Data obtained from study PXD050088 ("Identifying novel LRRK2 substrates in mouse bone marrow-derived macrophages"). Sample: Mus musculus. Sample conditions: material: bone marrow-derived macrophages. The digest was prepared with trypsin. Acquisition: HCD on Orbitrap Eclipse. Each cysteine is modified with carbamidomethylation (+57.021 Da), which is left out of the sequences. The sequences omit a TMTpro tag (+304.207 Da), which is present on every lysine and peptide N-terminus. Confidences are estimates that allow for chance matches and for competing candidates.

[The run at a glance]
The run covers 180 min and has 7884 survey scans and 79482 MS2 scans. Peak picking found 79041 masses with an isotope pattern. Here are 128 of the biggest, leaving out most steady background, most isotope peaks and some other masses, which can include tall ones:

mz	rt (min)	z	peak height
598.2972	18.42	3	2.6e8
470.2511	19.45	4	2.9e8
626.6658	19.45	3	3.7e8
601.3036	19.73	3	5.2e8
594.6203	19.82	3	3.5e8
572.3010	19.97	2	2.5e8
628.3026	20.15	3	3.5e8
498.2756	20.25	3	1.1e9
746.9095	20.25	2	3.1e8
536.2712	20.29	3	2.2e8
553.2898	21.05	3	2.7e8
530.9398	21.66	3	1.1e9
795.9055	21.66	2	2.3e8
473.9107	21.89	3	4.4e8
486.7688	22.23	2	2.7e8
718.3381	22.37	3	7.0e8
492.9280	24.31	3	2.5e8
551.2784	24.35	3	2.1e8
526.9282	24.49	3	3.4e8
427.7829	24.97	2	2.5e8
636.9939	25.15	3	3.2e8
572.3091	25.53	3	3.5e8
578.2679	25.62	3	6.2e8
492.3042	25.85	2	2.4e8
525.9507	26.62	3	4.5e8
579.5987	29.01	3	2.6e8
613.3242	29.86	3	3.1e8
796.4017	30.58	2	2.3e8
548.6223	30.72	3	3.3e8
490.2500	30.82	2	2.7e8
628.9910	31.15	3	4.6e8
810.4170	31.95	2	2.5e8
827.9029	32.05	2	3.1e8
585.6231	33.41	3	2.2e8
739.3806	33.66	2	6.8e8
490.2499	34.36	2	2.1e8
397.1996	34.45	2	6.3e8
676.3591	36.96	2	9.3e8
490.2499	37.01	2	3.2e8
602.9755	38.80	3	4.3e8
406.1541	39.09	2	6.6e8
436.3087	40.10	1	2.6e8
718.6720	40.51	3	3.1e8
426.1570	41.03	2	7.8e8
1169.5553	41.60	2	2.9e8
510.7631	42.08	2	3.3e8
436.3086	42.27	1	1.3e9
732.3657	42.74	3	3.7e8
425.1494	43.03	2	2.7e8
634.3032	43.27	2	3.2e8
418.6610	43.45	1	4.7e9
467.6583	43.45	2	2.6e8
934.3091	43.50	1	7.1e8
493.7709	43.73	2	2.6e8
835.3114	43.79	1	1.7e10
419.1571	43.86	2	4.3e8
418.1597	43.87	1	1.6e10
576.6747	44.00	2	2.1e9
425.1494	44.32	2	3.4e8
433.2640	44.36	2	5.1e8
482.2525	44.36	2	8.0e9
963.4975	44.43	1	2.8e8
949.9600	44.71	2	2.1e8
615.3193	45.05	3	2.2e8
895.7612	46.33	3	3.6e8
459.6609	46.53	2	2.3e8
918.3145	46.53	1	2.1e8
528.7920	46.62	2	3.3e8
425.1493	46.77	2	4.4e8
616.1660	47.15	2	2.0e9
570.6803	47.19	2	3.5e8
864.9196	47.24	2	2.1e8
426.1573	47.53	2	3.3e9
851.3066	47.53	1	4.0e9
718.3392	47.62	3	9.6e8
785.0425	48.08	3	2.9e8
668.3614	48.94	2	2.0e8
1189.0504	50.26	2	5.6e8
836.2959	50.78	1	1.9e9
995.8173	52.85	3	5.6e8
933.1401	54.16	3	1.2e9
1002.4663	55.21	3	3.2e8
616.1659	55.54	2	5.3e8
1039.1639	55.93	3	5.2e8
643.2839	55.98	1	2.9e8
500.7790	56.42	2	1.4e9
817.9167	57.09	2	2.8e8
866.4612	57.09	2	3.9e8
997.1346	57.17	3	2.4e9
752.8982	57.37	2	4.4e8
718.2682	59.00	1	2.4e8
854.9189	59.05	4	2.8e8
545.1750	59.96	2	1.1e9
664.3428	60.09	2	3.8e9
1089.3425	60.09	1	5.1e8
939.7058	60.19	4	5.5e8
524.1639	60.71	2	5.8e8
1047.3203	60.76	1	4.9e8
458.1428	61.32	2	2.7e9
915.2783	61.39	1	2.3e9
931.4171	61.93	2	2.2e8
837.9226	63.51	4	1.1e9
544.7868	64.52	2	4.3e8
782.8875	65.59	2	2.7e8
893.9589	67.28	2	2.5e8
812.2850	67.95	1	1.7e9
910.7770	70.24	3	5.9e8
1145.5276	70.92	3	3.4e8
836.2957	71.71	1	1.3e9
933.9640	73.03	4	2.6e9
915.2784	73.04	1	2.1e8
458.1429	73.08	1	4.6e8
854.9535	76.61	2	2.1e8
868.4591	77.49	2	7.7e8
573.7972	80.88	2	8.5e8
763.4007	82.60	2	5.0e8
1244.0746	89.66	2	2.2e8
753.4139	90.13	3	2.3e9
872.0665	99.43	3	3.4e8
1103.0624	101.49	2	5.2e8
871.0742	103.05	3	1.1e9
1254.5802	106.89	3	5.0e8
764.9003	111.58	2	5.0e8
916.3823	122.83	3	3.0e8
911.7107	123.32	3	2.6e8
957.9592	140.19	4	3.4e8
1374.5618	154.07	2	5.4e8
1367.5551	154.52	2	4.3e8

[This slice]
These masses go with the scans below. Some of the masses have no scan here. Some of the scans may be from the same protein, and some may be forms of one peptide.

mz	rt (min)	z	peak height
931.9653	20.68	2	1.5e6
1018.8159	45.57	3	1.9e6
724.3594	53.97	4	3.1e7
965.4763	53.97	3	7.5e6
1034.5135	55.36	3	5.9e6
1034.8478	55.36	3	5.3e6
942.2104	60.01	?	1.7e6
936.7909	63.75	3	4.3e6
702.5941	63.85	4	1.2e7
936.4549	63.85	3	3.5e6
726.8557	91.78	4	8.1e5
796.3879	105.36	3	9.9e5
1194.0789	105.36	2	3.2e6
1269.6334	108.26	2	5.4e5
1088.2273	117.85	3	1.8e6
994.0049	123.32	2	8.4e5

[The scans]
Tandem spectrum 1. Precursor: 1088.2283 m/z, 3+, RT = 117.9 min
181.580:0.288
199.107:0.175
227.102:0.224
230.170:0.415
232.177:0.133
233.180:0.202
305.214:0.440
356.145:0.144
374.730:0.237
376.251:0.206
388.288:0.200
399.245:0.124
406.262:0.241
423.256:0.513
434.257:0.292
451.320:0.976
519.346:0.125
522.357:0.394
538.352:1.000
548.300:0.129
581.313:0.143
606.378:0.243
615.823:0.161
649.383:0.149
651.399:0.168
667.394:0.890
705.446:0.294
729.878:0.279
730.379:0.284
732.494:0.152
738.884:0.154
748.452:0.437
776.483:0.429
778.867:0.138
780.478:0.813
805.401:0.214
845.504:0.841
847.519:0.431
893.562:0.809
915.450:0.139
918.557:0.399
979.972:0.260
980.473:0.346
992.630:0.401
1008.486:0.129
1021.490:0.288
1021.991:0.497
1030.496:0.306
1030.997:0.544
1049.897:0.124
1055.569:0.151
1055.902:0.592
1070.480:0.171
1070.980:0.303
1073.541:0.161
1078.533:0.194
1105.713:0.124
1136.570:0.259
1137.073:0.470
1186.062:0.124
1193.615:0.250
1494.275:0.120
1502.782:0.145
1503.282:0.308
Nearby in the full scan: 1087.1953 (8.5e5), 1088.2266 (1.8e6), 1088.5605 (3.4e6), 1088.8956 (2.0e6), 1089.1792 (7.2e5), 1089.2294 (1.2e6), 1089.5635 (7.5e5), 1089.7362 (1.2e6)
Proposed peptide: ENQESLRS[Phospho]LDENQETIVLLESK 75% or ENQES[Phospho]LRSLDENQETIVLLESK 25%
Protein: Nestin (Nes, Q6P5H2)
Annotated peaks (best match):
181.580:0.288 [?]
199.107:0.175 [?]
227.102:0.224 [?]
230.170:0.415 [?]
232.177:0.133 [?]
233.180:0.202 [?]
305.214:0.440 [cleaved tag]
356.145:0.144 [?]
374.730:0.237 [?]
376.251:0.206 [?]
388.288:0.200 [?]
399.245:0.124 [?]
406.262:0.241 [a1]
423.256:0.513 [?]
434.257:0.292 [b1]
451.320:0.976 [y1]
519.346:0.125 [?]
522.357:0.394 [?]
538.352:1.000 [y2]
548.300:0.129 [b2]
581.313:0.143 [b7++]
606.378:0.243 [?]
615.823:0.161 [b8-H3PO4++]
649.383:0.149 [y3-H2O]
651.399:0.168 [?]
667.394:0.890 [y3]
705.446:0.294 [?]
729.878:0.279 [b10-H3PO4++]
730.379:0.284 [b10-H3PO4++ isotope]
732.494:0.152 [?]
738.884:0.154 [?]
748.452:0.437 [?]
776.483:0.429 [?]
778.867:0.138 [b10++]
780.478:0.813 [y4]
805.401:0.214 [b4]
845.504:0.841 [?]
847.519:0.431 [?]
893.562:0.809 [y5]
915.450:0.139 [b13-H3PO4++]
918.557:0.399 [?]
979.972:0.260 [b14-H3PO4++]
980.473:0.346 [b14-H3PO4++ isotope]
992.630:0.401 [y6]
1008.486:0.129 [?]
1021.490:0.288 [?]
1021.991:0.497 [?]
1030.496:0.306 [b15-H3PO4++]
1030.997:0.544 [b15-H3PO4++ isotope]
1049.897:0.124 [?]
1055.569:0.151 [parent-H3PO4+++]
1055.902:0.592 [?]
1070.480:0.171 [b15-H2O++]
1070.980:0.303 [b15-NH3++]
1073.541:0.161 [?]
1078.533:0.194 [?]
1105.713:0.124 [y7]
1136.570:0.259 [b17-H3PO4++]
1137.073:0.470 [b17-H3PO4++ isotope]
1186.062:0.124 [?]
1193.615:0.250 [?]
1494.275:0.120 [?]
1502.782:0.145 [?]
1503.282:0.308 [?]

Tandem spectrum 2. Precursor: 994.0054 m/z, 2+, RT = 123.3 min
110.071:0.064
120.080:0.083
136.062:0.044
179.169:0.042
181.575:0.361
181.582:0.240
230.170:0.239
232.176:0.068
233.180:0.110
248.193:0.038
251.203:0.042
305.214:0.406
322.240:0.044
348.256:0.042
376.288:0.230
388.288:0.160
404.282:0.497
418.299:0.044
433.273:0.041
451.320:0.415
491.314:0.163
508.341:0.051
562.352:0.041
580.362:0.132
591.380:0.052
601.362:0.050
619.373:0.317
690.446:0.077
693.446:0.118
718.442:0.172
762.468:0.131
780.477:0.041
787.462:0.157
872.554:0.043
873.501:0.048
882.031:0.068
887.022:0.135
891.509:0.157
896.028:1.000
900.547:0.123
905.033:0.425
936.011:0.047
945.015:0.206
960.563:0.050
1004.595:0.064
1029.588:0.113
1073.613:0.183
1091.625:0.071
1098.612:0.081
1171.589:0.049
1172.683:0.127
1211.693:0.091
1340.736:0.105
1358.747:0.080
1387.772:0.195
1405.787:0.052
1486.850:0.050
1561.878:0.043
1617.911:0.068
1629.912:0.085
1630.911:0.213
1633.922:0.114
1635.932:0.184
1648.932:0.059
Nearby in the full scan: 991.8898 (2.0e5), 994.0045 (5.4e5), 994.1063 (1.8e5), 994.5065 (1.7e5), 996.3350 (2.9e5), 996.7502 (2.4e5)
Proposed peptide: VSQVS[Phospho]LES[Phospho]LEK 99%
Protein: Nestin (Nes, Q6P5H2)
Annotated peaks:
110.071:0.064 [?]
120.080:0.083 [?]
136.062:0.044 [?]
179.169:0.042 [?]
181.575:0.361 [?]
181.582:0.240 [?]
230.170:0.239 [?]
232.176:0.068 [?]
233.180:0.110 [?]
248.193:0.038 [?]
251.203:0.042 [?]
305.214:0.406 [cleaved tag]
322.240:0.044 [?]
348.256:0.042 [?]
376.288:0.230 [a1]
388.288:0.160 [?]
404.282:0.497 [b1]
418.299:0.044 [?]
433.273:0.041 [?]
451.320:0.415 [y1]
491.314:0.163 [b2]
508.341:0.051 [?]
562.352:0.041 [y2-H2O]
580.362:0.132 [y2]
591.380:0.052 [a3]
601.362:0.050 [b3-H2O]
619.373:0.317 [b3]
690.446:0.077 [a4]
693.446:0.118 [y3]
718.442:0.172 [b4]
762.468:0.131 [y4-H3PO4]
780.477:0.041 [?]
787.462:0.157 [b5-H3PO4]
872.554:0.043 [?]
873.501:0.048 [?]
882.031:0.068 [?]
887.022:0.135 [?]
891.509:0.157 [y5-H3PO4]
896.028:1.000 [?]
900.547:0.123 [b6-H3PO4]
905.033:0.425 [?]
936.011:0.047 [?]
945.015:0.206 [parent-H3PO4++]
960.563:0.050 [?]
1004.595:0.064 [y6-H3PO4]
1029.588:0.113 [b7-H3PO4]
1073.613:0.183 [?]
1091.625:0.071 [?]
1098.612:0.081 [?]
1171.589:0.049 [y7-H3PO4]
1172.683:0.127 [?]
1211.693:0.091 [?]
1340.736:0.105 [?]
1358.747:0.080 [?]
1387.772:0.195 [?]
1405.787:0.052 [?]
1486.850:0.050 [?]
1561.878:0.043 [?]
1617.911:0.068 [?]
1629.912:0.085 [?]
1630.911:0.213 [?]
1633.922:0.114 [?]
1635.932:0.184 [?]
1648.932:0.059 [?]

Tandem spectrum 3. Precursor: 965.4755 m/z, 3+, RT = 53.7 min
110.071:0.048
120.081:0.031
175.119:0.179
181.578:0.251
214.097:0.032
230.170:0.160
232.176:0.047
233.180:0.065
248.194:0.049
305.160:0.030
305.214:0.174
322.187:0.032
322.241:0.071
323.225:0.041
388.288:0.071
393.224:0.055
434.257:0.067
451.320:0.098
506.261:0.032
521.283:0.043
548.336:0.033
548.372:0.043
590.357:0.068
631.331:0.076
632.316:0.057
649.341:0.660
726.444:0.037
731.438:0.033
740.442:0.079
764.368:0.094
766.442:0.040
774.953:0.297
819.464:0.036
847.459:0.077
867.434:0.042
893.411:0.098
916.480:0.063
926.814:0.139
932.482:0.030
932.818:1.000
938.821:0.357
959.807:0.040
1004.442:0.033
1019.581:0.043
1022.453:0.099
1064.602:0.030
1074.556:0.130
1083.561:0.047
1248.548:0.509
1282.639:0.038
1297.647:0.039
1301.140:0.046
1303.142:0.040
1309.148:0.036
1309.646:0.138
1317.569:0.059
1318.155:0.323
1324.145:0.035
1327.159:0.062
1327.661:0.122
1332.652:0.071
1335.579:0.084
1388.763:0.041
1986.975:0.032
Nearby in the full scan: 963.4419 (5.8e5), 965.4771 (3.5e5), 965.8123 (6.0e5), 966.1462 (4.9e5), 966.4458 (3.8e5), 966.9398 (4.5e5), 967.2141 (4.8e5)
Proposed peptide: ERQESLKS[Phospho]PEEEDQQAFR 65% or ERQES[Phospho]LKSPEEEDQQAFR 35%
Protein: Nestin (Nes, Q6P5H2)
Annotated peaks (best match):
110.071:0.048 [?]
120.081:0.031 [F immonium]
175.119:0.179 [y1]
181.578:0.251 [?]
214.097:0.032 [?]
230.170:0.160 [?]
232.176:0.047 [?]
233.180:0.065 [?]
248.194:0.049 [?]
305.160:0.030 [y2-NH3]
305.214:0.174 [cleaved tag]
322.187:0.032 [y2]
322.241:0.071 [?]
323.225:0.041 [?]
388.288:0.071 [?]
393.224:0.055 [y3]
434.257:0.067 [b1]
451.320:0.098 [?]
506.261:0.032 [?]
521.283:0.043 [y4]
548.336:0.033 [?]
548.372:0.043 [?]
590.357:0.068 [b2]
631.331:0.076 [?]
632.316:0.057 [y5-NH3]
649.341:0.660 [y5]
726.444:0.037 [?]
731.438:0.033 [b7-H2O++]
740.442:0.079 [b7++]
764.368:0.094 [y6]
766.442:0.040 [?]
774.953:0.297 [b8-H3PO4++]
819.464:0.036 [a4]
847.459:0.077 [b4]
867.434:0.042 [?]
893.411:0.098 [y7]
916.480:0.063 [b5-H2O]
926.814:0.139 [?]
932.482:0.030 [?]
932.818:1.000 [parent-H3PO4+++]
938.821:0.357 [?]
959.807:0.040 [parent-NH3+++]
1004.442:0.033 [y8-H2O]
1019.581:0.043 [?]
1022.453:0.099 [y8]
1064.602:0.030 [?]
1074.556:0.130 [b13-H3PO4++]
1083.561:0.047 [?]
1248.548:0.509 [y10]
1282.639:0.038 [?]
1297.647:0.039 [?]
1301.140:0.046 [?]
1303.142:0.040 [?]
1309.148:0.036 [?]
1309.646:0.138 [?]
1317.569:0.059 [y11-H3PO4]
1318.155:0.323 [?]
1324.145:0.035 [?]
1327.159:0.062 [?]
1327.661:0.122 [?]
1332.652:0.071 [?]
1335.579:0.084 [?]
1388.763:0.041 [?]
1986.975:0.032 [?]

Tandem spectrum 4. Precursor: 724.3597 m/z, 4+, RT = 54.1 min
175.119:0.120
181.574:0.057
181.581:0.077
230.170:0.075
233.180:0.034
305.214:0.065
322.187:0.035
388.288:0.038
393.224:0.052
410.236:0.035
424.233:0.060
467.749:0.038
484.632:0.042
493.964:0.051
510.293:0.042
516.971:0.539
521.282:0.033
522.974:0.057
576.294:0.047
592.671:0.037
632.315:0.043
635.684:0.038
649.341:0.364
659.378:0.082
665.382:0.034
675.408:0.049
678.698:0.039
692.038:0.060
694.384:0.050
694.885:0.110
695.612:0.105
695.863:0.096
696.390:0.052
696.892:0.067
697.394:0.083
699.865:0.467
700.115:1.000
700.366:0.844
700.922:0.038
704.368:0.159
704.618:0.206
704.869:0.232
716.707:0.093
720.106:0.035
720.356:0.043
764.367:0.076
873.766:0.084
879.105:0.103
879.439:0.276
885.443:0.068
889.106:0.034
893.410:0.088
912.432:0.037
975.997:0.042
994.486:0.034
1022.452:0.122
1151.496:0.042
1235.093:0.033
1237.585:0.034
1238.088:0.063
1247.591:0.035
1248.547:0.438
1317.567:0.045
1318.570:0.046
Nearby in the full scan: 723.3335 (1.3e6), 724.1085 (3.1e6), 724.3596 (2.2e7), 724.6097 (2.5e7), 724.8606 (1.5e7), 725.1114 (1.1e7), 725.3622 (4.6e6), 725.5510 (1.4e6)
Proposed peptide: ERQESLKS[Phospho]PEEEDQQAFR 98%
Protein: Nestin (Nes, Q6P5H2)
Annotated peaks:
175.119:0.120 [y1]
181.574:0.057 [?]
181.581:0.077 [?]
230.170:0.075 [?]
233.180:0.034 [?]
305.214:0.065 [cleaved tag]
322.187:0.035 [y2]
388.288:0.038 [?]
393.224:0.052 [y3]
410.236:0.035 [?]
424.233:0.060 [b4++]
467.749:0.038 [b5++]
484.632:0.042 [?]
493.964:0.051 [b7+++]
510.293:0.042 [?]
516.971:0.539 [?]
521.282:0.033 [y4]
522.974:0.057 [?]
576.294:0.047 [?]
592.671:0.037 [?]
632.315:0.043 [y5-NH3]
635.684:0.038 [?]
649.341:0.364 [y5]
659.378:0.082 [?]
665.382:0.034 [?]
675.408:0.049 [?]
678.698:0.039 [?]
692.038:0.060 [?]
694.384:0.050 [?]
694.885:0.110 [?]
695.612:0.105 [?]
695.863:0.096 [?]
696.390:0.052 [?]
696.892:0.067 [?]
697.394:0.083 [?]
699.865:0.467 [parent-H3PO4++++]
700.115:1.000 [parent-H3PO4++++ isotope]
700.366:0.844 [parent-H3PO4++++ 2nd isotope]
700.922:0.038 [?]
704.368:0.159 [?]
704.618:0.206 [?]
704.869:0.232 [?]
716.707:0.093 [?]
720.106:0.035 [parent-NH3++++]
720.356:0.043 [parent-NH3++++ isotope]
764.367:0.076 [y6]
873.766:0.084 [?]
879.105:0.103 [?]
879.439:0.276 [?]
885.443:0.068 [?]
889.106:0.034 [?]
893.410:0.088 [y7]
912.432:0.037 [?]
975.997:0.042 [?]
994.486:0.034 [?]
1022.452:0.122 [y8]
1151.496:0.042 [y9]
1235.093:0.033 [?]
1237.585:0.034 [?]
1238.088:0.063 [?]
1247.591:0.035 [?]
1248.547:0.438 [y10]
1317.567:0.045 [y11-H3PO4]
1318.570:0.046 [y11-H3PO4 isotope]

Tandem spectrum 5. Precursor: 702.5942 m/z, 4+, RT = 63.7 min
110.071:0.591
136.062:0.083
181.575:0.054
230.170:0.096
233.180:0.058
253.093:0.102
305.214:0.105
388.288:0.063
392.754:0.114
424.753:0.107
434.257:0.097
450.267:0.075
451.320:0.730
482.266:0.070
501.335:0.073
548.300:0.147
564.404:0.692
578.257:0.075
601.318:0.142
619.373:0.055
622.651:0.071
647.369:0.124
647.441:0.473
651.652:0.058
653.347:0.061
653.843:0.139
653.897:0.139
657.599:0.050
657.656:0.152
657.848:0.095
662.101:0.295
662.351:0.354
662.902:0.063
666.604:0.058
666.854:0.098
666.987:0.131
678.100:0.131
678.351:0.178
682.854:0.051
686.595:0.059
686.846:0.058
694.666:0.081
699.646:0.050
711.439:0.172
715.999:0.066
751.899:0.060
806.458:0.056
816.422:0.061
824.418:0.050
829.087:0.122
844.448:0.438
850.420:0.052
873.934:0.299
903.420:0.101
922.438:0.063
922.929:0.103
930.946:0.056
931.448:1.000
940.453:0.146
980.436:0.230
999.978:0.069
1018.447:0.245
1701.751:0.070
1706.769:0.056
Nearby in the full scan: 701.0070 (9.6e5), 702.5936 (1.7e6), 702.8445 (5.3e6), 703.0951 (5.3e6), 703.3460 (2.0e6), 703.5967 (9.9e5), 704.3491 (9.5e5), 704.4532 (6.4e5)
Proposed peptide: ENVQS[Phospho]PRYLEEDDHM[Oxidation]IK 99%
Protein: Nestin (Nes, Q6P5H2)
Annotated peaks:
110.071:0.591 [H immonium]
136.062:0.083 [?]
181.575:0.054 [?]
230.170:0.096 [?]
233.180:0.058 [?]
253.093:0.102 [internal-DH]
305.214:0.105 [cleaved tag]
388.288:0.063 [?]
392.754:0.114 [y4-CH4SO++]
424.753:0.107 [y4++]
434.257:0.097 [b1]
450.267:0.075 [y5-CH4SO++]
451.320:0.730 [y1]
482.266:0.070 [y5++]
501.335:0.073 [?]
548.300:0.147 [b2]
564.404:0.692 [y2]
578.257:0.075 [?]
601.318:0.142 [?]
619.373:0.055 [a3]
622.651:0.071 [y12+++]
647.369:0.124 [b3]
647.441:0.473 [y3-CH4SO]
651.652:0.058 [?]
653.347:0.061 [?]
653.843:0.139 [?]
653.897:0.139 [?]
657.599:0.050 [?]
657.656:0.152 [?]
657.848:0.095 [?]
662.101:0.295 [?]
662.351:0.354 [?]
662.902:0.063 [?]
666.604:0.058 [?]
666.854:0.098 [?]
666.987:0.131 [?]
678.100:0.131 [parent-H3PO4++++]
678.351:0.178 [parent-H3PO4++++ isotope]
682.854:0.051 [?]
686.595:0.059 [parent-CH4SO++++]
686.846:0.058 [parent-CH4SO++++ isotope]
694.666:0.081 [?]
699.646:0.050 [b14+++]
711.439:0.172 [y3]
715.999:0.066 [?]
751.899:0.060 [b10-H3PO4++]
806.458:0.056 [?]
816.422:0.061 [b11-H3PO4++]
824.418:0.050 [?]
829.087:0.122 [?]
844.448:0.438 [b5-H3PO4]
850.420:0.052 [?]
873.934:0.299 [b12-H3PO4++]
903.420:0.101 [?]
922.438:0.063 [?]
922.929:0.103 [b12++]
930.946:0.056 [?]
931.448:1.000 [b13-H3PO4++]
940.453:0.146 [?]
980.436:0.230 [b13++]
999.978:0.069 [b14-H3PO4++]
1018.447:0.245 [?]
1701.751:0.070 [?]
1706.769:0.056 [?]

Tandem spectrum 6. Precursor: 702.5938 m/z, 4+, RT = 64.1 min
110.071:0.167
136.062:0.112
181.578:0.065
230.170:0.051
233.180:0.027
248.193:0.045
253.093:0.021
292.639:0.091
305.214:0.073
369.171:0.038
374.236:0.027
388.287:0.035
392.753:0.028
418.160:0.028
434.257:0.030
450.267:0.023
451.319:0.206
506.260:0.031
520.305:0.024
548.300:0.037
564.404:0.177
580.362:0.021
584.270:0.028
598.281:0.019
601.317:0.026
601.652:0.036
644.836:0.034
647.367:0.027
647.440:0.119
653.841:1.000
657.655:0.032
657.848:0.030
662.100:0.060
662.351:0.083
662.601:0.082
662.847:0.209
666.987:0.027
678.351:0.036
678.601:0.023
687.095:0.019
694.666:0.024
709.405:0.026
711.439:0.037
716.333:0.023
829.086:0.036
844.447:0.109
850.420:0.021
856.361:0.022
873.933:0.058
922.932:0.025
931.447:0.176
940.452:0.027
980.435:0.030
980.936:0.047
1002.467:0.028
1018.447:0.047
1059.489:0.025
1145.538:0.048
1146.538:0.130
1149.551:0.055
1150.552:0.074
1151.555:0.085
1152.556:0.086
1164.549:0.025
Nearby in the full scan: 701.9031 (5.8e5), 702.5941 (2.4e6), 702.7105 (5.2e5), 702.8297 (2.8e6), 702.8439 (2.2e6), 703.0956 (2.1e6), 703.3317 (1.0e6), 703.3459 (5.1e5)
Same precursor as scan 5 and at about the same time. Recurring here: scan 5's b1, b2, b3, b13++, y1, y2 and y3.
Proposed peptide: ENVQS[Phospho]PRYLEEDDHM[Oxidation]IK 98%
Protein: Nestin (Nes, Q6P5H2)
Annotated peaks:
110.071:0.167 [H immonium]
136.062:0.112 [?]
181.578:0.065 [?]
230.170:0.051 [?]
233.180:0.027 [?]
248.193:0.045 [?]
253.093:0.021 [?]
292.639:0.091 [?]
305.214:0.073 [cleaved tag]
369.171:0.038 [?]
374.236:0.027 [?]
388.287:0.035 [?]
392.753:0.028 [?]
418.160:0.028 [?]
434.257:0.030 [b1]
450.267:0.023 [?]
451.319:0.206 [y1]
506.260:0.031 [?]
520.305:0.024 [a2]
548.300:0.037 [b2]
564.404:0.177 [y2]
580.362:0.021 [?]
584.270:0.028 [?]
598.281:0.019 [?]
601.317:0.026 [?]
601.652:0.036 [?]
644.836:0.034 [?]
647.367:0.027 [b3]
647.440:0.119 [y3-CH4SO]
653.841:1.000 [?]
657.655:0.032 [?]
657.848:0.030 [?]
662.100:0.060 [?]
662.351:0.083 [?]
662.601:0.082 [?]
662.847:0.209 [?]
666.987:0.027 [?]
678.351:0.036 [?]
678.601:0.023 [?]
687.095:0.019 [?]
694.666:0.024 [?]
709.405:0.026 [?]
711.439:0.037 [y3]
716.333:0.023 [?]
829.086:0.036 [?]
844.447:0.109 [b5-H3PO4]
850.420:0.021 [?]
856.361:0.022 [?]
873.933:0.058 [b12-H3PO4++]
922.932:0.025 [?]
931.447:0.176 [b13-H3PO4++]
940.452:0.027 [?]
980.435:0.030 [b13++]
980.936:0.047 [b13++ isotope]
1002.467:0.028 [?]
1018.447:0.047 [?]
1059.489:0.025 [?]
1145.538:0.048 [?]
1146.538:0.130 [?]
1149.551:0.055 [?]
1150.552:0.074 [?]
1151.555:0.085 [?]
1152.556:0.086 [?]
1164.549:0.025 [?]

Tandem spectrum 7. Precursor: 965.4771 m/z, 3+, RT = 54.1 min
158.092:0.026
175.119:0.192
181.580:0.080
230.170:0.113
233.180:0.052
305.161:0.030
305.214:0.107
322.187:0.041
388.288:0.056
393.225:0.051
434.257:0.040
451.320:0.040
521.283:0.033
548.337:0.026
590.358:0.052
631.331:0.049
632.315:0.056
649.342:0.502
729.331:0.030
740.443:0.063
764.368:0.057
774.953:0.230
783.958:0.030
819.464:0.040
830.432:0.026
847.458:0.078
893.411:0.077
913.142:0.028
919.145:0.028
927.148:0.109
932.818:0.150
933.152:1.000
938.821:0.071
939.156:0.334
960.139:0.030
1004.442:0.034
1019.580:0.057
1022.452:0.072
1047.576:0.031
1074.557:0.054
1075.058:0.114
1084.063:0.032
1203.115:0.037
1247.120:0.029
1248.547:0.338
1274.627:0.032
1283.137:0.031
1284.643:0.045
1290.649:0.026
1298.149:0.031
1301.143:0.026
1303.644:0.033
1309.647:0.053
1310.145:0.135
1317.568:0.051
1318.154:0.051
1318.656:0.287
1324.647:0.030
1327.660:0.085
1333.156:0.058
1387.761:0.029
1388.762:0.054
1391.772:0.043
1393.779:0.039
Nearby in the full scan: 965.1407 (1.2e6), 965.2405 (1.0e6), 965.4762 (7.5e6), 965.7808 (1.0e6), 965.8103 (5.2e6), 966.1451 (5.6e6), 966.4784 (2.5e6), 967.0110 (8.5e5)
The same neutral mass as scan 4, in a different charge state and at about the same time. Recurring here: scan 4's y2, y3, y4, y5, y6, y7, y8 and y10.
Proposed peptide: ERQESLKS[Phospho]PEEEDQQAFR 99%
Protein: Nestin (Nes, Q6P5H2)
Annotated peaks:
158.092:0.026 [y1-NH3]
175.119:0.192 [y1]
181.580:0.080 [?]
230.170:0.113 [?]
233.180:0.052 [?]
305.161:0.030 [y2-NH3]
305.214:0.107 [cleaved tag]
322.187:0.041 [y2]
388.288:0.056 [?]
393.225:0.051 [y3]
434.257:0.040 [b1]
451.320:0.040 [?]
521.283:0.033 [y4]
548.337:0.026 [?]
590.358:0.052 [b2]
631.331:0.049 [?]
632.315:0.056 [y5-NH3]
649.342:0.502 [y5]
729.331:0.030 [?]
740.443:0.063 [b7++]
764.368:0.057 [y6]
774.953:0.230 [b8-H3PO4++]
783.958:0.030 [?]
819.464:0.040 [a4]
830.432:0.026 [b4-NH3]
847.458:0.078 [b4]
893.411:0.077 [y7]
913.142:0.028 [?]
919.145:0.028 [?]
927.148:0.109 [?]
932.818:0.150 [parent-H3PO4+++]
933.152:1.000 [?]
938.821:0.071 [?]
939.156:0.334 [?]
960.139:0.030 [?]
1004.442:0.034 [y8-H2O]
1019.580:0.057 [a6]
1022.452:0.072 [y8]
1047.576:0.031 [b6]
1074.557:0.054 [b13-H3PO4++]
1075.058:0.114 [b13-H3PO4++ isotope]
1084.063:0.032 [?]
1203.115:0.037 [?]
1247.120:0.029 [?]
1248.547:0.338 [y10]
1274.627:0.032 [?]
1283.137:0.031 [?]
1284.643:0.045 [?]
1290.649:0.026 [?]
1298.149:0.031 [?]
1301.143:0.026 [?]
1303.644:0.033 [?]
1309.647:0.053 [?]
1310.145:0.135 [?]
1317.568:0.051 [y11-H3PO4]
1318.154:0.051 [?]
1318.656:0.287 [?]
1324.647:0.030 [?]
1327.660:0.085 [?]
1333.156:0.058 [?]
1387.761:0.029 [?]
1388.762:0.054 [?]
1391.772:0.043 [?]
1393.779:0.039 [?]

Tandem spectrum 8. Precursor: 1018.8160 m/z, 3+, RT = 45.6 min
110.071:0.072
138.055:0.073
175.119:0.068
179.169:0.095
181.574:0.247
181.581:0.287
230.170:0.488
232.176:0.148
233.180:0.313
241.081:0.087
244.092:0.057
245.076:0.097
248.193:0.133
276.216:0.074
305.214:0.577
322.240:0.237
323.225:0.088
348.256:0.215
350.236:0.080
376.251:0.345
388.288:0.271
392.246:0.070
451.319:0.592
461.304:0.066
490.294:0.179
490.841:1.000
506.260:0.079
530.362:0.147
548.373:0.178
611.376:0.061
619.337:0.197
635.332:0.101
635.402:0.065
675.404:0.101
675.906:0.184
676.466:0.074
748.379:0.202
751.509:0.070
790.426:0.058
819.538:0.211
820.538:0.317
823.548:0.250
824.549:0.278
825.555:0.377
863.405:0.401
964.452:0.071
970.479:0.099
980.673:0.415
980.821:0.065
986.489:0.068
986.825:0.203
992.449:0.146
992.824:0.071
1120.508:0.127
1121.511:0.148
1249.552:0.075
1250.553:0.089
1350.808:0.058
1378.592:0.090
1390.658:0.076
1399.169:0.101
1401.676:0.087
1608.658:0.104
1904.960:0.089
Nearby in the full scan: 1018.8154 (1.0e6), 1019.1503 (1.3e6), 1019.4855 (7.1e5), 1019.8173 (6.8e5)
Proposed peptide: ANEEDEQEEGGDGAS[Phospho]GDPKK 99%
Protein: 28 kDa heat- and acid-stable phosphoprotein (Pdap1, Q3UHX2)
Annotated peaks:
110.071:0.072 [?]
138.055:0.073 [?]
175.119:0.068 [?]
179.169:0.095 [?]
181.574:0.247 [?]
181.581:0.287 [?]
230.170:0.488 [?]
232.176:0.148 [?]
233.180:0.313 [?]
241.081:0.087 [?]
244.092:0.057 [internal-EGG]
245.076:0.097 [?]
248.193:0.133 [?]
276.216:0.074 [?]
305.214:0.577 [cleaved tag]
322.240:0.237 [?]
323.225:0.088 [?]
348.256:0.215 [a1]
350.236:0.080 [?]
376.251:0.345 [b1]
388.288:0.271 [?]
392.246:0.070 [?]
451.319:0.592 [y1]
461.304:0.066 [?]
490.294:0.179 [b2]
490.841:1.000 [y3++]
506.260:0.079 [?]
530.362:0.147 [?]
548.373:0.178 [?]
611.376:0.061 [y6-H3PO4++]
619.337:0.197 [b3]
635.332:0.101 [?]
635.402:0.065 [?]
675.404:0.101 [y8-H3PO4++]
675.906:0.184 [?]
676.466:0.074 [?]
748.379:0.202 [b4]
751.509:0.070 [?]
790.426:0.058 [?]
819.538:0.211 [?]
820.538:0.317 [?]
823.548:0.250 [?]
824.549:0.278 [?]
825.555:0.377 [?]
863.405:0.401 [b5]
964.452:0.071 [a6]
970.479:0.099 [?]
980.673:0.415 [y3]
980.821:0.065 [?]
986.489:0.068 [?]
986.825:0.203 [?]
992.449:0.146 [b6]
992.824:0.071 [?]
1120.508:0.127 [b7]
1121.511:0.148 [b7 isotope]
1249.552:0.075 [b8]
1250.553:0.089 [b8 isotope]
1350.808:0.058 [?]
1378.592:0.090 [b9]
1390.658:0.076 [?]
1399.169:0.101 [?]
1401.676:0.087 [?]
1608.658:0.104 [?]
1904.960:0.089 [?]

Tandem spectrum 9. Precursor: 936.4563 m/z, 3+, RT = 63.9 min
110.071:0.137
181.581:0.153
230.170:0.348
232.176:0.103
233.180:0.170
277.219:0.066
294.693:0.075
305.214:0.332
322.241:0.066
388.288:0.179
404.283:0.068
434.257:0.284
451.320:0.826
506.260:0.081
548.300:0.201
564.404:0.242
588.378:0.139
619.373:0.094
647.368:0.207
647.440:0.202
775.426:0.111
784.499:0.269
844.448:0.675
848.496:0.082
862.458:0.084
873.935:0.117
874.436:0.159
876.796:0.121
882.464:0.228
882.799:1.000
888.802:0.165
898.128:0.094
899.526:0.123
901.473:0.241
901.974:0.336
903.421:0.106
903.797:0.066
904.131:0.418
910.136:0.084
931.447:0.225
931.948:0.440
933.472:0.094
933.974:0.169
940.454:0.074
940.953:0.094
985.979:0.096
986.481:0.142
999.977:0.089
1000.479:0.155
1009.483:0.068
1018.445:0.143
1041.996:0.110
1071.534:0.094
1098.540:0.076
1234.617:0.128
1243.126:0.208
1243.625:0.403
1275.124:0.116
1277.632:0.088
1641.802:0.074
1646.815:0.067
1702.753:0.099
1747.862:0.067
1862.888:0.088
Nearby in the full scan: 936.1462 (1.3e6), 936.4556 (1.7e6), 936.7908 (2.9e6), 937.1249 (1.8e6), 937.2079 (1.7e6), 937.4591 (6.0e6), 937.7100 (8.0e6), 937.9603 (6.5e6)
Same neutral mass as scan 5, at another charge and at about the same time. The peaks in common include that scan's b1, b2, b3, y1 and y2.
Proposed peptide: ENVQS[Phospho]PRYLEEDDHM[Oxidation]IK 99%
Protein: Nestin (Nes, Q6P5H2)
Annotated peaks:
110.071:0.137 [H immonium]
181.581:0.153 [?]
230.170:0.348 [?]
232.176:0.103 [?]
233.180:0.170 [?]
277.219:0.066 [?]
294.693:0.075 [?]
305.214:0.332 [cleaved tag]
322.241:0.066 [?]
388.288:0.179 [?]
404.283:0.068 [?]
434.257:0.284 [b1]
451.320:0.826 [y1]
506.260:0.081 [?]
548.300:0.201 [b2]
564.404:0.242 [y2]
588.378:0.139 [?]
619.373:0.094 [a3]
647.368:0.207 [b3]
647.440:0.202 [y3-CH4SO]
775.426:0.111 [b4]
784.499:0.269 [y4-CH4SO]
844.448:0.675 [b5-H3PO4]
848.496:0.082 [y4]
862.458:0.084 [?]
873.935:0.117 [b12-H3PO4++]
874.436:0.159 [b12-H3PO4++ isotope]
876.796:0.121 [?]
882.464:0.228 [?]
882.799:1.000 [?]
888.802:0.165 [?]
898.128:0.094 [?]
899.526:0.123 [y5-CH4SO]
901.473:0.241 [y12-CH4SO++]
901.974:0.336 [y12-CH4SO++ isotope]
903.421:0.106 [?]
903.797:0.066 [parent-H3PO4+++]
904.131:0.418 [?]
910.136:0.084 [?]
931.447:0.225 [b13-H3PO4++]
931.948:0.440 [b13-H3PO4++ isotope]
933.472:0.094 [y12++]
933.974:0.169 [y12++ isotope]
940.454:0.074 [?]
940.953:0.094 [?]
985.979:0.096 [?]
986.481:0.142 [?]
999.977:0.089 [b14-H3PO4++]
1000.479:0.155 [b14-H3PO4++ isotope]
1009.483:0.068 [?]
1018.445:0.143 [?]
1041.996:0.110 [?]
1071.534:0.094 [?]
1098.540:0.076 [?]
1234.617:0.128 [?]
1243.126:0.208 [?]
1243.625:0.403 [?]
1275.124:0.116 [?]
1277.632:0.088 [?]
1641.802:0.074 [?]
1646.815:0.067 [?]
1702.753:0.099 [?]
1747.862:0.067 [?]
1862.888:0.088 [?]

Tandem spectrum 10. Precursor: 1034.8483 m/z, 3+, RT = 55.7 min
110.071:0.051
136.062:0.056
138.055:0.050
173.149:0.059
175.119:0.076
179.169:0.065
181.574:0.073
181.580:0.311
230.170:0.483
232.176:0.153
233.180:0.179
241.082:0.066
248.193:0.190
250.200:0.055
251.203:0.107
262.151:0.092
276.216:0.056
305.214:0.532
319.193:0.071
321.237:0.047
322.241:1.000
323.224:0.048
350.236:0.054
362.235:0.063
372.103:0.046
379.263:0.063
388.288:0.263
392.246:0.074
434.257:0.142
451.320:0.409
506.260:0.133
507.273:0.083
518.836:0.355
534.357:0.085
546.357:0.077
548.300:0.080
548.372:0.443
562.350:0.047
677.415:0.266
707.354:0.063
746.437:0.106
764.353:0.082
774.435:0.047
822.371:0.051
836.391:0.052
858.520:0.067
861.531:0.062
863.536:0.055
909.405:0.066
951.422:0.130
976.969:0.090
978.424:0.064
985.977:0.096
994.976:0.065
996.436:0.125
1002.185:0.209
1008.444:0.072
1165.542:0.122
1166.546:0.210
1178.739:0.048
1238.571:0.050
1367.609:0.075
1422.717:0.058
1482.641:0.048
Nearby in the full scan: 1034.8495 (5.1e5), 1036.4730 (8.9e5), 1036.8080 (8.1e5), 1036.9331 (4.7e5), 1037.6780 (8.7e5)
Proposed peptide: ENCNSSIEENSGTVKS[Phospho]PEK at M+1 95%
Protein: Nestin (Nes, Q6P5H2)
Annotated peaks:
110.071:0.051 [?]
136.062:0.056 [?]
138.055:0.050 [?]
173.149:0.059 [?]
175.119:0.076 [?]
179.169:0.065 [?]
181.574:0.073 [?]
181.580:0.311 [?]
230.170:0.483 [?]
232.176:0.153 [?]
233.180:0.179 [?]
241.082:0.066 [?]
248.193:0.190 [?]
250.200:0.055 [?]
251.203:0.107 [?]
262.151:0.092 [?]
276.216:0.056 [?]
305.214:0.532 [cleaved tag]
319.193:0.071 [?]
321.237:0.047 [?]
322.241:1.000 [?]
323.224:0.048 [?]
350.236:0.054 [?]
362.235:0.063 [?]
372.103:0.046 [?]
379.263:0.063 [?]
388.288:0.263 [?]
392.246:0.074 [?]
434.257:0.142 [b1]
451.320:0.409 [y1]
506.260:0.133 [?]
507.273:0.083 [?]
518.836:0.355 [?]
534.357:0.085 [?]
546.357:0.077 [?]
548.300:0.080 [b2]
548.372:0.443 [?]
562.350:0.047 [y2-H2O]
677.415:0.266 [y3]
707.354:0.063 [?]
746.437:0.106 [y4-H3PO4]
764.353:0.082 [?]
774.435:0.047 [?]
822.371:0.051 [b4]
836.391:0.052 [?]
858.520:0.067 [?]
861.531:0.062 [?]
863.536:0.055 [?]
909.405:0.066 [b5]
951.422:0.130 [?]
976.969:0.090 [?]
978.424:0.064 [b6-H2O]
985.977:0.096 [?]
994.976:0.065 [?]
996.436:0.125 [b6]
1002.185:0.209 [?]
1008.444:0.072 [?]
1165.542:0.122 [?]
1166.546:0.210 [?]
1178.739:0.048 [y5-H3PO4]
1238.571:0.050 [b8]
1367.609:0.075 [b9]
1422.717:0.058 [?]
1482.641:0.048 [?]

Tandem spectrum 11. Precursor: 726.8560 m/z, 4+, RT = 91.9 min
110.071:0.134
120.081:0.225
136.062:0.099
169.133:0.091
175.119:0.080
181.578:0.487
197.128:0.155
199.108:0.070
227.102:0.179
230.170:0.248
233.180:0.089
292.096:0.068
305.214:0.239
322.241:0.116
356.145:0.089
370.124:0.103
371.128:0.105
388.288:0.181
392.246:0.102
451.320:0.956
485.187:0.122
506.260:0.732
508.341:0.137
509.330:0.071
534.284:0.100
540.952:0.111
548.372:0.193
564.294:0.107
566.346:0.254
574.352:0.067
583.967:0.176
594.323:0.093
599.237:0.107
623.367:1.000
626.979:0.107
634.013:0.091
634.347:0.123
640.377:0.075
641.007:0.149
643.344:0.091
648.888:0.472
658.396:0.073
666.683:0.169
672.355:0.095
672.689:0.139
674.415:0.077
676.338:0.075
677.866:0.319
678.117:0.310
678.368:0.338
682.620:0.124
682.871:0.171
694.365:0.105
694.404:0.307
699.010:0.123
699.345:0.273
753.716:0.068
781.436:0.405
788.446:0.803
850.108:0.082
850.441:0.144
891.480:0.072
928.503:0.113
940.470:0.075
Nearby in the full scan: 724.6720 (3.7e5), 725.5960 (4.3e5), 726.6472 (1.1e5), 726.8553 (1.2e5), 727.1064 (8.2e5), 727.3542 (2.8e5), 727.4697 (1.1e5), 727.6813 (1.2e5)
Proposed peptide: SIS[Phospho]VDIRRT[Phospho]PEEEFSAGDK 95% or S[Phospho]ISVDIRRT[Phospho]PEEEFSAGDK 5%
Protein: Ankyrin repeat domain-containing protein 11 (Ankrd11, E9Q4F7)
Annotated peaks (best match):
110.071:0.134 [?]
120.081:0.225 [F immonium]
136.062:0.099 [?]
169.133:0.091 [?]
175.119:0.080 [?]
181.578:0.487 [?]
197.128:0.155 [?]
199.108:0.070 [?]
227.102:0.179 [?]
230.170:0.248 [?]
233.180:0.089 [?]
292.096:0.068 [?]
305.214:0.239 [cleaved tag]
322.241:0.116 [?]
356.145:0.089 [internal-PEE]
370.124:0.103 [?]
371.128:0.105 [?]
388.288:0.181 [?]
392.246:0.102 [b1]
451.320:0.956 [y1]
485.187:0.122 [internal-PEEE]
506.260:0.732 [?]
508.341:0.137 [?]
509.330:0.071 [?]
534.284:0.100 [?]
540.952:0.111 [?]
548.372:0.193 [?]
564.294:0.107 [?]
566.346:0.254 [y2]
574.352:0.067 [b3-H3PO4]
583.967:0.176 [?]
594.323:0.093 [?]
599.237:0.107 [?]
623.367:1.000 [y3]
626.979:0.107 [?]
634.013:0.091 [?]
634.347:0.123 [?]
640.377:0.075 [?]
641.007:0.149 [?]
643.344:0.091 [?]
648.888:0.472 [?]
658.396:0.073 [?]
666.683:0.169 [?]
672.355:0.095 [?]
672.689:0.139 [?]
674.415:0.077 [?]
676.338:0.075 [?]
677.866:0.319 [?]
678.117:0.310 [?]
678.368:0.338 [?]
682.620:0.124 [?]
682.871:0.171 [?]
694.365:0.105 [?]
694.404:0.307 [y4]
699.010:0.123 [?]
699.345:0.273 [?]
753.716:0.068 [?]
781.436:0.405 [y5]
788.446:0.803 [b5-H3PO4]
850.108:0.082 [?]
850.441:0.144 [?]
891.480:0.072 [?]
928.503:0.113 [y6]
940.470:0.075 [?]

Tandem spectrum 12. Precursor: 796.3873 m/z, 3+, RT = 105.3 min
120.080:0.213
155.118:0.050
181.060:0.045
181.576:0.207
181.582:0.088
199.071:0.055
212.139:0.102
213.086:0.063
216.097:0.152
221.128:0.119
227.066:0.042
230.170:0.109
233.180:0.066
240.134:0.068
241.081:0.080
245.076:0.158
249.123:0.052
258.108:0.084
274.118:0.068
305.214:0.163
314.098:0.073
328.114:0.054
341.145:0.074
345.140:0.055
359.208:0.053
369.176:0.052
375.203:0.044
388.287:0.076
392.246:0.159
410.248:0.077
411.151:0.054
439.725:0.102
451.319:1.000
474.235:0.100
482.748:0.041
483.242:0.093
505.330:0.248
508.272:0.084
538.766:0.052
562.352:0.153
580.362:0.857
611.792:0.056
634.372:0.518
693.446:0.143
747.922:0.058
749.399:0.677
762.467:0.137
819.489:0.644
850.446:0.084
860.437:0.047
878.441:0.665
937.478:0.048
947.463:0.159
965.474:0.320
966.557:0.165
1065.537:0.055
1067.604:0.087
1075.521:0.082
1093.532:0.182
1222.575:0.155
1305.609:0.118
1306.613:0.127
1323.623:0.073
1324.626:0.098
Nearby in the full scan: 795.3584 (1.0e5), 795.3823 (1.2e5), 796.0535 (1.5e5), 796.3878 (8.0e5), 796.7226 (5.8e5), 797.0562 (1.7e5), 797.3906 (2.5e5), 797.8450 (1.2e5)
Proposed peptide: SLEDESQETFGS[Phospho]LEK 99%
Protein: Nestin (Nes, Q6P5H2)
Annotated peaks:
120.080:0.213 [F immonium]
155.118:0.050 [?]
181.060:0.045 [?]
181.576:0.207 [?]
181.582:0.088 [?]
199.071:0.055 [?]
212.139:0.102 [?]
213.086:0.063 [?]
216.097:0.152 [internal-SQ]
221.128:0.119 [internal-TF-CO]
227.066:0.042 [internal-ED-H2O]
230.170:0.109 [?]
233.180:0.066 [?]
240.134:0.068 [?]
241.081:0.080 [?]
245.076:0.158 [internal-ED]
249.123:0.052 [internal-TF]
258.108:0.084 [internal-QE]
274.118:0.068 [?]
305.214:0.163 [cleaved tag]
314.098:0.073 [?]
328.114:0.054 [?]
341.145:0.074 [?]
345.140:0.055 [internal-ESQ]
359.208:0.053 [?]
369.176:0.052 [?]
375.203:0.044 [?]
388.287:0.076 [?]
392.246:0.159 [b1]
410.248:0.077 [y5-H3PO4++]
411.151:0.054 [?]
439.725:0.102 [?]
451.319:1.000 [y1]
474.235:0.100 [?]
482.748:0.041 [?]
483.242:0.093 [?]
505.330:0.248 [b2]
508.272:0.084 [?]
538.766:0.052 [?]
562.352:0.153 [y2-H2O]
580.362:0.857 [y2]
611.792:0.056 [?]
634.372:0.518 [b3]
693.446:0.143 [y3]
747.922:0.058 [?]
749.399:0.677 [b4]
762.467:0.137 [y4-H3PO4]
819.489:0.644 [y5-H3PO4]
850.446:0.084 [a5]
860.437:0.047 [y4]
878.441:0.665 [b5]
937.478:0.048 [a6]
947.463:0.159 [b6-H2O]
965.474:0.320 [b6]
966.557:0.165 [y6-H3PO4]
1065.537:0.055 [a7]
1067.604:0.087 [y7-H3PO4]
1075.521:0.082 [b7-H2O]
1093.532:0.182 [b7]
1222.575:0.155 [b8]
1305.609:0.118 [b9-H2O]
1306.613:0.127 [b9-H2O isotope]
1323.623:0.073 [b9]
1324.626:0.098 [b9 isotope]

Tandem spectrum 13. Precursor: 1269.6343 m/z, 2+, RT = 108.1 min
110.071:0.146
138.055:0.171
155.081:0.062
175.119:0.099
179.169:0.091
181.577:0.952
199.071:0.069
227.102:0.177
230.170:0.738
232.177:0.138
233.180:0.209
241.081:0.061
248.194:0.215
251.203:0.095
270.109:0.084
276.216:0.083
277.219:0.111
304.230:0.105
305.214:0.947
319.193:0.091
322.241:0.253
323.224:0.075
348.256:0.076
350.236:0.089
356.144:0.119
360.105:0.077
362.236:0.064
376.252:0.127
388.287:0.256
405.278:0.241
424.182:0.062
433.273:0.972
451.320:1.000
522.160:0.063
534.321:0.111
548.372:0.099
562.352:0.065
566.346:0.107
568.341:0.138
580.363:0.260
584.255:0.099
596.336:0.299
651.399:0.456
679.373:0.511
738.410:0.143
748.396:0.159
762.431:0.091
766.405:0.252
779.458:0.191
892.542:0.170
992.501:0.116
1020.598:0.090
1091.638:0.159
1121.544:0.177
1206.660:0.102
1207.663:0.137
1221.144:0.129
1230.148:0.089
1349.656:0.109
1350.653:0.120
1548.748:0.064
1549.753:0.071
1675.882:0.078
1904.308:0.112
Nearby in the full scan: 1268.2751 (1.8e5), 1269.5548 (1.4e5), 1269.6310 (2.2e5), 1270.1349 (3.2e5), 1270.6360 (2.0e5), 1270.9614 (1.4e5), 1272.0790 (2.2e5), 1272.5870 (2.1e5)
Proposed peptide: QYT[Phospho]SPEEIDAQLQAEK 65% or QYTS[Phospho]PEEIDAQLQAEK 35%
Protein: 28 kDa heat- and acid-stable phosphoprotein (Pdap1, Q3UHX2)
Annotated peaks (best match):
110.071:0.146 [?]
138.055:0.171 [?]
155.081:0.062 [?]
175.119:0.099 [?]
179.169:0.091 [?]
181.577:0.952 [?]
199.071:0.069 [?]
227.102:0.177 [internal-PE]
230.170:0.738 [?]
232.177:0.138 [?]
233.180:0.209 [?]
241.081:0.061 [?]
248.194:0.215 [?]
251.203:0.095 [?]
270.109:0.084 [?]
276.216:0.083 [?]
277.219:0.111 [?]
304.230:0.105 [?]
305.214:0.947 [cleaved tag]
319.193:0.091 [?]
322.241:0.253 [?]
323.224:0.075 [?]
348.256:0.076 [?]
350.236:0.089 [?]
356.144:0.119 [internal-PEE]
360.105:0.077 [?]
362.236:0.064 [?]
376.252:0.127 [?]
388.287:0.256 [?]
405.278:0.241 [a1]
424.182:0.062 [?]
433.273:0.972 [b1]
451.320:1.000 [y1]
522.160:0.063 [?]
534.321:0.111 [?]
548.372:0.099 [?]
562.352:0.065 [y2-H2O]
566.346:0.107 [?]
568.341:0.138 [a2]
580.363:0.260 [y2]
584.255:0.099 [internal-PEEID]
596.336:0.299 [b2]
651.399:0.456 [y3]
679.373:0.511 [b3-H3PO4]
738.410:0.143 [?]
748.396:0.159 [?]
762.431:0.091 [y4-NH3]
766.405:0.252 [b4-H3PO4]
779.458:0.191 [y4]
892.542:0.170 [y5]
992.501:0.116 [b6-H3PO4]
1020.598:0.090 [y6]
1091.638:0.159 [y7]
1121.544:0.177 [b7-H3PO4]
1206.660:0.102 [y8]
1207.663:0.137 [y8 isotope]
1221.144:0.129 [?]
1230.148:0.089 [?]
1349.656:0.109 [b9-H3PO4]
1350.653:0.120 [b9-H3PO4 isotope]
1548.748:0.064 [b11-H3PO4]
1549.753:0.071 [b11-H3PO4 isotope]
1675.882:0.078 [?]
1904.308:0.112 [?]

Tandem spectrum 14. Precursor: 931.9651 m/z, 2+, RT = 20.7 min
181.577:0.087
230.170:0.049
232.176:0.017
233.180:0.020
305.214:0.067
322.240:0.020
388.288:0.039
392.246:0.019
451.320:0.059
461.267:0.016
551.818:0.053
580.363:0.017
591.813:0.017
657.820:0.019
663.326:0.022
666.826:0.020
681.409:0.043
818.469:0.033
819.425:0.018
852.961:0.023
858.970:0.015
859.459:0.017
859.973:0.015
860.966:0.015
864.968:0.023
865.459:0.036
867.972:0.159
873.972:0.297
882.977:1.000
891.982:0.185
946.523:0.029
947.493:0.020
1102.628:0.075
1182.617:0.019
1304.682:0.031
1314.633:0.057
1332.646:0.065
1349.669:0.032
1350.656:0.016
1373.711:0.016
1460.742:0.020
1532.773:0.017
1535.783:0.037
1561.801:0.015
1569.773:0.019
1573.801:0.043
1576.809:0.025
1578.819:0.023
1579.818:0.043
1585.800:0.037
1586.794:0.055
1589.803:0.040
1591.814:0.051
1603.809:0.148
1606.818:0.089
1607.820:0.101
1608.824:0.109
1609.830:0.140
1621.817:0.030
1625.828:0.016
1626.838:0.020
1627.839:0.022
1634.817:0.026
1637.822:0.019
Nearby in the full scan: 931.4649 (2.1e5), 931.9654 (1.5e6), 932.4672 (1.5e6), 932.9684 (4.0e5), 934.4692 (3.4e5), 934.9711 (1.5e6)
Proposed peptide: SS[Phospho]SDRQHTEK 90%
Protein: Ankyrin repeat domain-containing protein 11 (Ankrd11, E9Q4F7)
Annotated peaks:
181.577:0.087 [?]
230.170:0.049 [?]
232.176:0.017 [?]
233.180:0.020 [?]
305.214:0.067 [cleaved tag]
322.240:0.020 [?]
388.288:0.039 [?]
392.246:0.019 [b1]
451.320:0.059 [y1]
461.267:0.016 [b2-H3PO4]
551.818:0.053 [y6++]
580.363:0.017 [y2]
591.813:0.017 [?]
657.820:0.019 [b9-H3PO4++]
663.326:0.022 [b4-H3PO4]
666.826:0.020 [?]
681.409:0.043 [y3]
818.469:0.033 [y4]
819.425:0.018 [b5-H3PO4]
852.961:0.023 [?]
858.970:0.015 [?]
859.459:0.017 [?]
859.973:0.015 [?]
860.966:0.015 [?]
864.968:0.023 [?]
865.459:0.036 [?]
867.972:0.159 [?]
873.972:0.297 [?]
882.977:1.000 [parent-H3PO4++]
891.982:0.185 [?]
946.523:0.029 [y5]
947.493:0.020 [b6-H3PO4]
1102.628:0.075 [y6]
1182.617:0.019 [?]
1304.682:0.031 [y8]
1314.633:0.057 [b9-H3PO4]
1332.646:0.065 [?]
1349.669:0.032 [?]
1350.656:0.016 [?]
1373.711:0.016 [y9-H3PO4]
1460.742:0.020 [?]
1532.773:0.017 [?]
1535.783:0.037 [?]
1561.801:0.015 [?]
1569.773:0.019 [?]
1573.801:0.043 [?]
1576.809:0.025 [?]
1578.819:0.023 [?]
1579.818:0.043 [?]
1585.800:0.037 [?]
1586.794:0.055 [?]
1589.803:0.040 [?]
1591.814:0.051 [?]
1603.809:0.148 [?]
1606.818:0.089 [?]
1607.820:0.101 [?]
1608.824:0.109 [?]
1609.830:0.140 [?]
1621.817:0.030 [?]
1625.828:0.016 [?]
1626.838:0.020 [?]
1627.839:0.022 [?]
1634.817:0.026 [?]
1637.822:0.019 [?]

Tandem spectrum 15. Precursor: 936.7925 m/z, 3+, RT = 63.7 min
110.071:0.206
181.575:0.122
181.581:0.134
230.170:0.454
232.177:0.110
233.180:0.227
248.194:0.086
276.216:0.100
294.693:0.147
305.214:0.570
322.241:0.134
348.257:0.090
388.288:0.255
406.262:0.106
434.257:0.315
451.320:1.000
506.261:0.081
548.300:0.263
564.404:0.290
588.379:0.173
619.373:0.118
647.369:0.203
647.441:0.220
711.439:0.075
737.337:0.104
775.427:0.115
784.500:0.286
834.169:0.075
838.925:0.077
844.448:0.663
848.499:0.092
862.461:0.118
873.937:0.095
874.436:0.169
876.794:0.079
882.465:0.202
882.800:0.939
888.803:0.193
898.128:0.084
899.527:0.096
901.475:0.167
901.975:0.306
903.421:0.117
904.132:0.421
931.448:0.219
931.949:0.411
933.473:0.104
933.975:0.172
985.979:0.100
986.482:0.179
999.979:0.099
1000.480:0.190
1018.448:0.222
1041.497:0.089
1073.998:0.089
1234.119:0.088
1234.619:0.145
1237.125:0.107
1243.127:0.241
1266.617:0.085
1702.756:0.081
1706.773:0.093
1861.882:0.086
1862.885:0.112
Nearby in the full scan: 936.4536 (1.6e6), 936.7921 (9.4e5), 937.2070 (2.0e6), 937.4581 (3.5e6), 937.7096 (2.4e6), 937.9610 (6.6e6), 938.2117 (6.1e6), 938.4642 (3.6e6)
Proposed peptide: ENVQS[Phospho]PRYLEEDDHM[Oxidation]IK at M+1 99%
Protein: Nestin (Nes, Q6P5H2)
Annotated peaks:
110.071:0.206 [H immonium]
181.575:0.122 [?]
181.581:0.134 [?]
230.170:0.454 [?]
232.177:0.110 [?]
233.180:0.227 [?]
248.194:0.086 [?]
276.216:0.100 [?]
294.693:0.147 [?]
305.214:0.570 [cleaved tag]
322.241:0.134 [?]
348.257:0.090 [?]
388.288:0.255 [?]
406.262:0.106 [a1]
434.257:0.315 [b1]
451.320:1.000 [y1]
506.261:0.081 [?]
548.300:0.263 [b2]
564.404:0.290 [y2]
588.379:0.173 [?]
619.373:0.118 [a3]
647.369:0.203 [b3]
647.441:0.220 [y3-CH4SO]
711.439:0.075 [y3]
737.337:0.104 [?]
775.427:0.115 [b4]
784.500:0.286 [y4-CH4SO]
834.169:0.075 [?]
838.925:0.077 [?]
844.448:0.663 [b5-H3PO4]
848.499:0.092 [y4]
862.461:0.118 [?]
873.937:0.095 [b12-H3PO4++]
874.436:0.169 [b12-H3PO4++ isotope]
876.794:0.079 [?]
882.465:0.202 [?]
882.800:0.939 [?]
888.803:0.193 [?]
898.128:0.084 [?]
899.527:0.096 [y5-CH4SO]
901.475:0.167 [y12-CH4SO++]
901.975:0.306 [y12-CH4SO++ isotope]
903.421:0.117 [?]
904.132:0.421 [?]
931.448:0.219 [b13-H3PO4++]
931.949:0.411 [b13-H3PO4++ isotope]
933.473:0.104 [y12++]
933.975:0.172 [y12++ isotope]
985.979:0.100 [?]
986.482:0.179 [?]
999.979:0.099 [b14-H3PO4++]
1000.480:0.190 [b14-H3PO4++ isotope]
1018.448:0.222 [?]
1041.497:0.089 [?]
1073.998:0.089 [?]
1234.119:0.088 [?]
1234.619:0.145 [?]
1237.125:0.107 [?]
1243.127:0.241 [?]
1266.617:0.085 [?]
1702.756:0.081 [?]
1706.773:0.093 [?]
1861.882:0.086 [b13-H3PO4]
1862.885:0.112 [b13-H3PO4 isotope]

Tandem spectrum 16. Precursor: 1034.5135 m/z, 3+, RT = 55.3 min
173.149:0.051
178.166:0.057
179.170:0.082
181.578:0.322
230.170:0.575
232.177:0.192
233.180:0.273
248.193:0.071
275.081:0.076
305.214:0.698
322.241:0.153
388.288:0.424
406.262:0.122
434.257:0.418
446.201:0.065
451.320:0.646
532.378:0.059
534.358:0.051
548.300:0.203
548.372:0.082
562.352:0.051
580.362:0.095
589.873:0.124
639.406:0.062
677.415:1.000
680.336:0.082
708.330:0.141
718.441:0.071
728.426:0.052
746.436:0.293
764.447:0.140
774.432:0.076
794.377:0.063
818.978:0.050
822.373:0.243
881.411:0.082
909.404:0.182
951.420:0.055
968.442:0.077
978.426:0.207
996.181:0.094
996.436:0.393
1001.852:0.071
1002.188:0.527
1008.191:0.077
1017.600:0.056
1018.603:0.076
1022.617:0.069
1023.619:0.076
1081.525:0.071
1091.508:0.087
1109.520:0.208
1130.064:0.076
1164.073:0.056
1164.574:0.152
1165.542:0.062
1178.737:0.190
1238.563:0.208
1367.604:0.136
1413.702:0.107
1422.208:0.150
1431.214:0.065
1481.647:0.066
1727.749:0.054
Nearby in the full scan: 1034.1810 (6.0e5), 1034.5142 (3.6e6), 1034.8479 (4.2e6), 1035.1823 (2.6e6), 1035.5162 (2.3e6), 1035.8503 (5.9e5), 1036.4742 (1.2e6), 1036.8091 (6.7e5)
Proposed peptide: ENCNSSIEENSGTVKS[Phospho]PEK 99%
Protein: Nestin (Nes, Q6P5H2)
Annotated peaks:
173.149:0.051 [?]
178.166:0.057 [?]
179.170:0.082 [?]
181.578:0.322 [?]
230.170:0.575 [?]
232.177:0.192 [?]
233.180:0.273 [?]
248.193:0.071 [?]
275.081:0.076 [internal-NC]
305.214:0.698 [cleaved tag]
322.241:0.153 [?]
388.288:0.424 [?]
406.262:0.122 [a1]
434.257:0.418 [b1]
446.201:0.065 [?]
451.320:0.646 [y1]
532.378:0.059 [internal-VK]
534.358:0.051 [?]
548.300:0.203 [b2]
548.372:0.082 [?]
562.352:0.051 [y2-H2O]
580.362:0.095 [y2]
589.873:0.124 [y5-H3PO4++]
639.406:0.062 [y6-H3PO4++]
677.415:1.000 [y3]
680.336:0.082 [a3]
708.330:0.141 [b3]
718.441:0.071 [y8-H3PO4++]
728.426:0.052 [?]
746.436:0.293 [y4-H3PO4]
764.447:0.140 [?]
774.432:0.076 [?]
794.377:0.063 [a4]
818.978:0.050 [y10-H3PO4++]
822.373:0.243 [b4]
881.411:0.082 [a5]
909.404:0.182 [b5]
951.420:0.055 [?]
968.442:0.077 [a6]
978.426:0.207 [b6-H2O]
996.181:0.094 [?]
996.436:0.393 [b6]
1001.852:0.071 [parent-H3PO4+++]
1002.188:0.527 [?]
1008.191:0.077 [?]
1017.600:0.056 [?]
1018.603:0.076 [?]
1022.617:0.069 [?]
1023.619:0.076 [?]
1081.525:0.071 [a7]
1091.508:0.087 [b7-H2O]
1109.520:0.208 [b7]
1130.064:0.076 [?]
1164.073:0.056 [b16-H3PO4++]
1164.574:0.152 [b16-H3PO4++ isotope]
1165.542:0.062 [?]
1178.737:0.190 [y5-H3PO4]
1238.563:0.208 [b8]
1367.604:0.136 [b9]
1413.702:0.107 [?]
1422.208:0.150 [?]
1431.214:0.065 [?]
1481.647:0.066 [b10]
1727.749:0.054 [?]

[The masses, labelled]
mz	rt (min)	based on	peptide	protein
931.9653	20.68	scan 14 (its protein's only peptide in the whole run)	SS[Phospho]SDRQHTEK	Ankrd11 (rests on one peptide)
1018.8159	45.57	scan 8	ANEEDEQEEGGDGAS[Phospho]GDPKK	Pdap1
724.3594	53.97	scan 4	ERQESLKS[Phospho]PEEEDQQAFR	Nes
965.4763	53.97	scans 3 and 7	ERQESLKS[Phospho]PEEEDQQAFR	Nes
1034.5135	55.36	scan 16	ENCNSSIEENSGTVKS[Phospho]PEK	Nes
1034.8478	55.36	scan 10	ENCNSSIEENSGTVKS[Phospho]PEK at M+1	Nes
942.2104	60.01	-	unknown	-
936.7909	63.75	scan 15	ENVQS[Phospho]PRYLEEDDHM[Oxidation]IK at M+1	Nes
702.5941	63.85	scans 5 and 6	ENVQS[Phospho]PRYLEEDDHM[Oxidation]IK	Nes
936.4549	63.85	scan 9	ENVQS[Phospho]PRYLEEDDHM[Oxidation]IK	Nes
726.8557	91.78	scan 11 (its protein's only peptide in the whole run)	SIS[Phospho]VDIRRT[Phospho]PEEEFSAGDK (site uncertain)	Ankrd11 (rests on one peptide)
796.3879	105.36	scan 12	SLEDESQETFGS[Phospho]LEK	Nes
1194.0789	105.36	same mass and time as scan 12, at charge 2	SLEDESQETFGS[Phospho]LEK	Nes
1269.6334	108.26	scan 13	QYT[Phospho]SPEEIDAQLQAEK (site uncertain)	Pdap1
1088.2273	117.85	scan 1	ENQESLRS[Phospho]LDENQETIVLLESK (site uncertain)	Nes
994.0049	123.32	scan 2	VSQVS[Phospho]LES[Phospho]LEK	Nes

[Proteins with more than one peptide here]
- Scans 1, 2, 3, 4, 5, 6, 7, 9, 10, 12, 15 and 16: 6 peptides of Nestin (Nes, Q6P5H2). These scans cover residues 560-578, 724-741, 834-855, 879-906 and 1010-1024 of its 1864 residues.
- Scans 8 and 13: 2 peptides of 28 kDa heat- and acid-stable phosphoprotein (Pdap1, Q3UHX2). These scans cover residues 16-31 and 34-53 of its 181 residues.
- Scans 11 and 14: 2 peptides of Ankyrin repeat domain-containing protein 11 (Ankrd11, E9Q4F7). These scans cover residues 1157-1166 and 1775-1793 of its 2643 residues.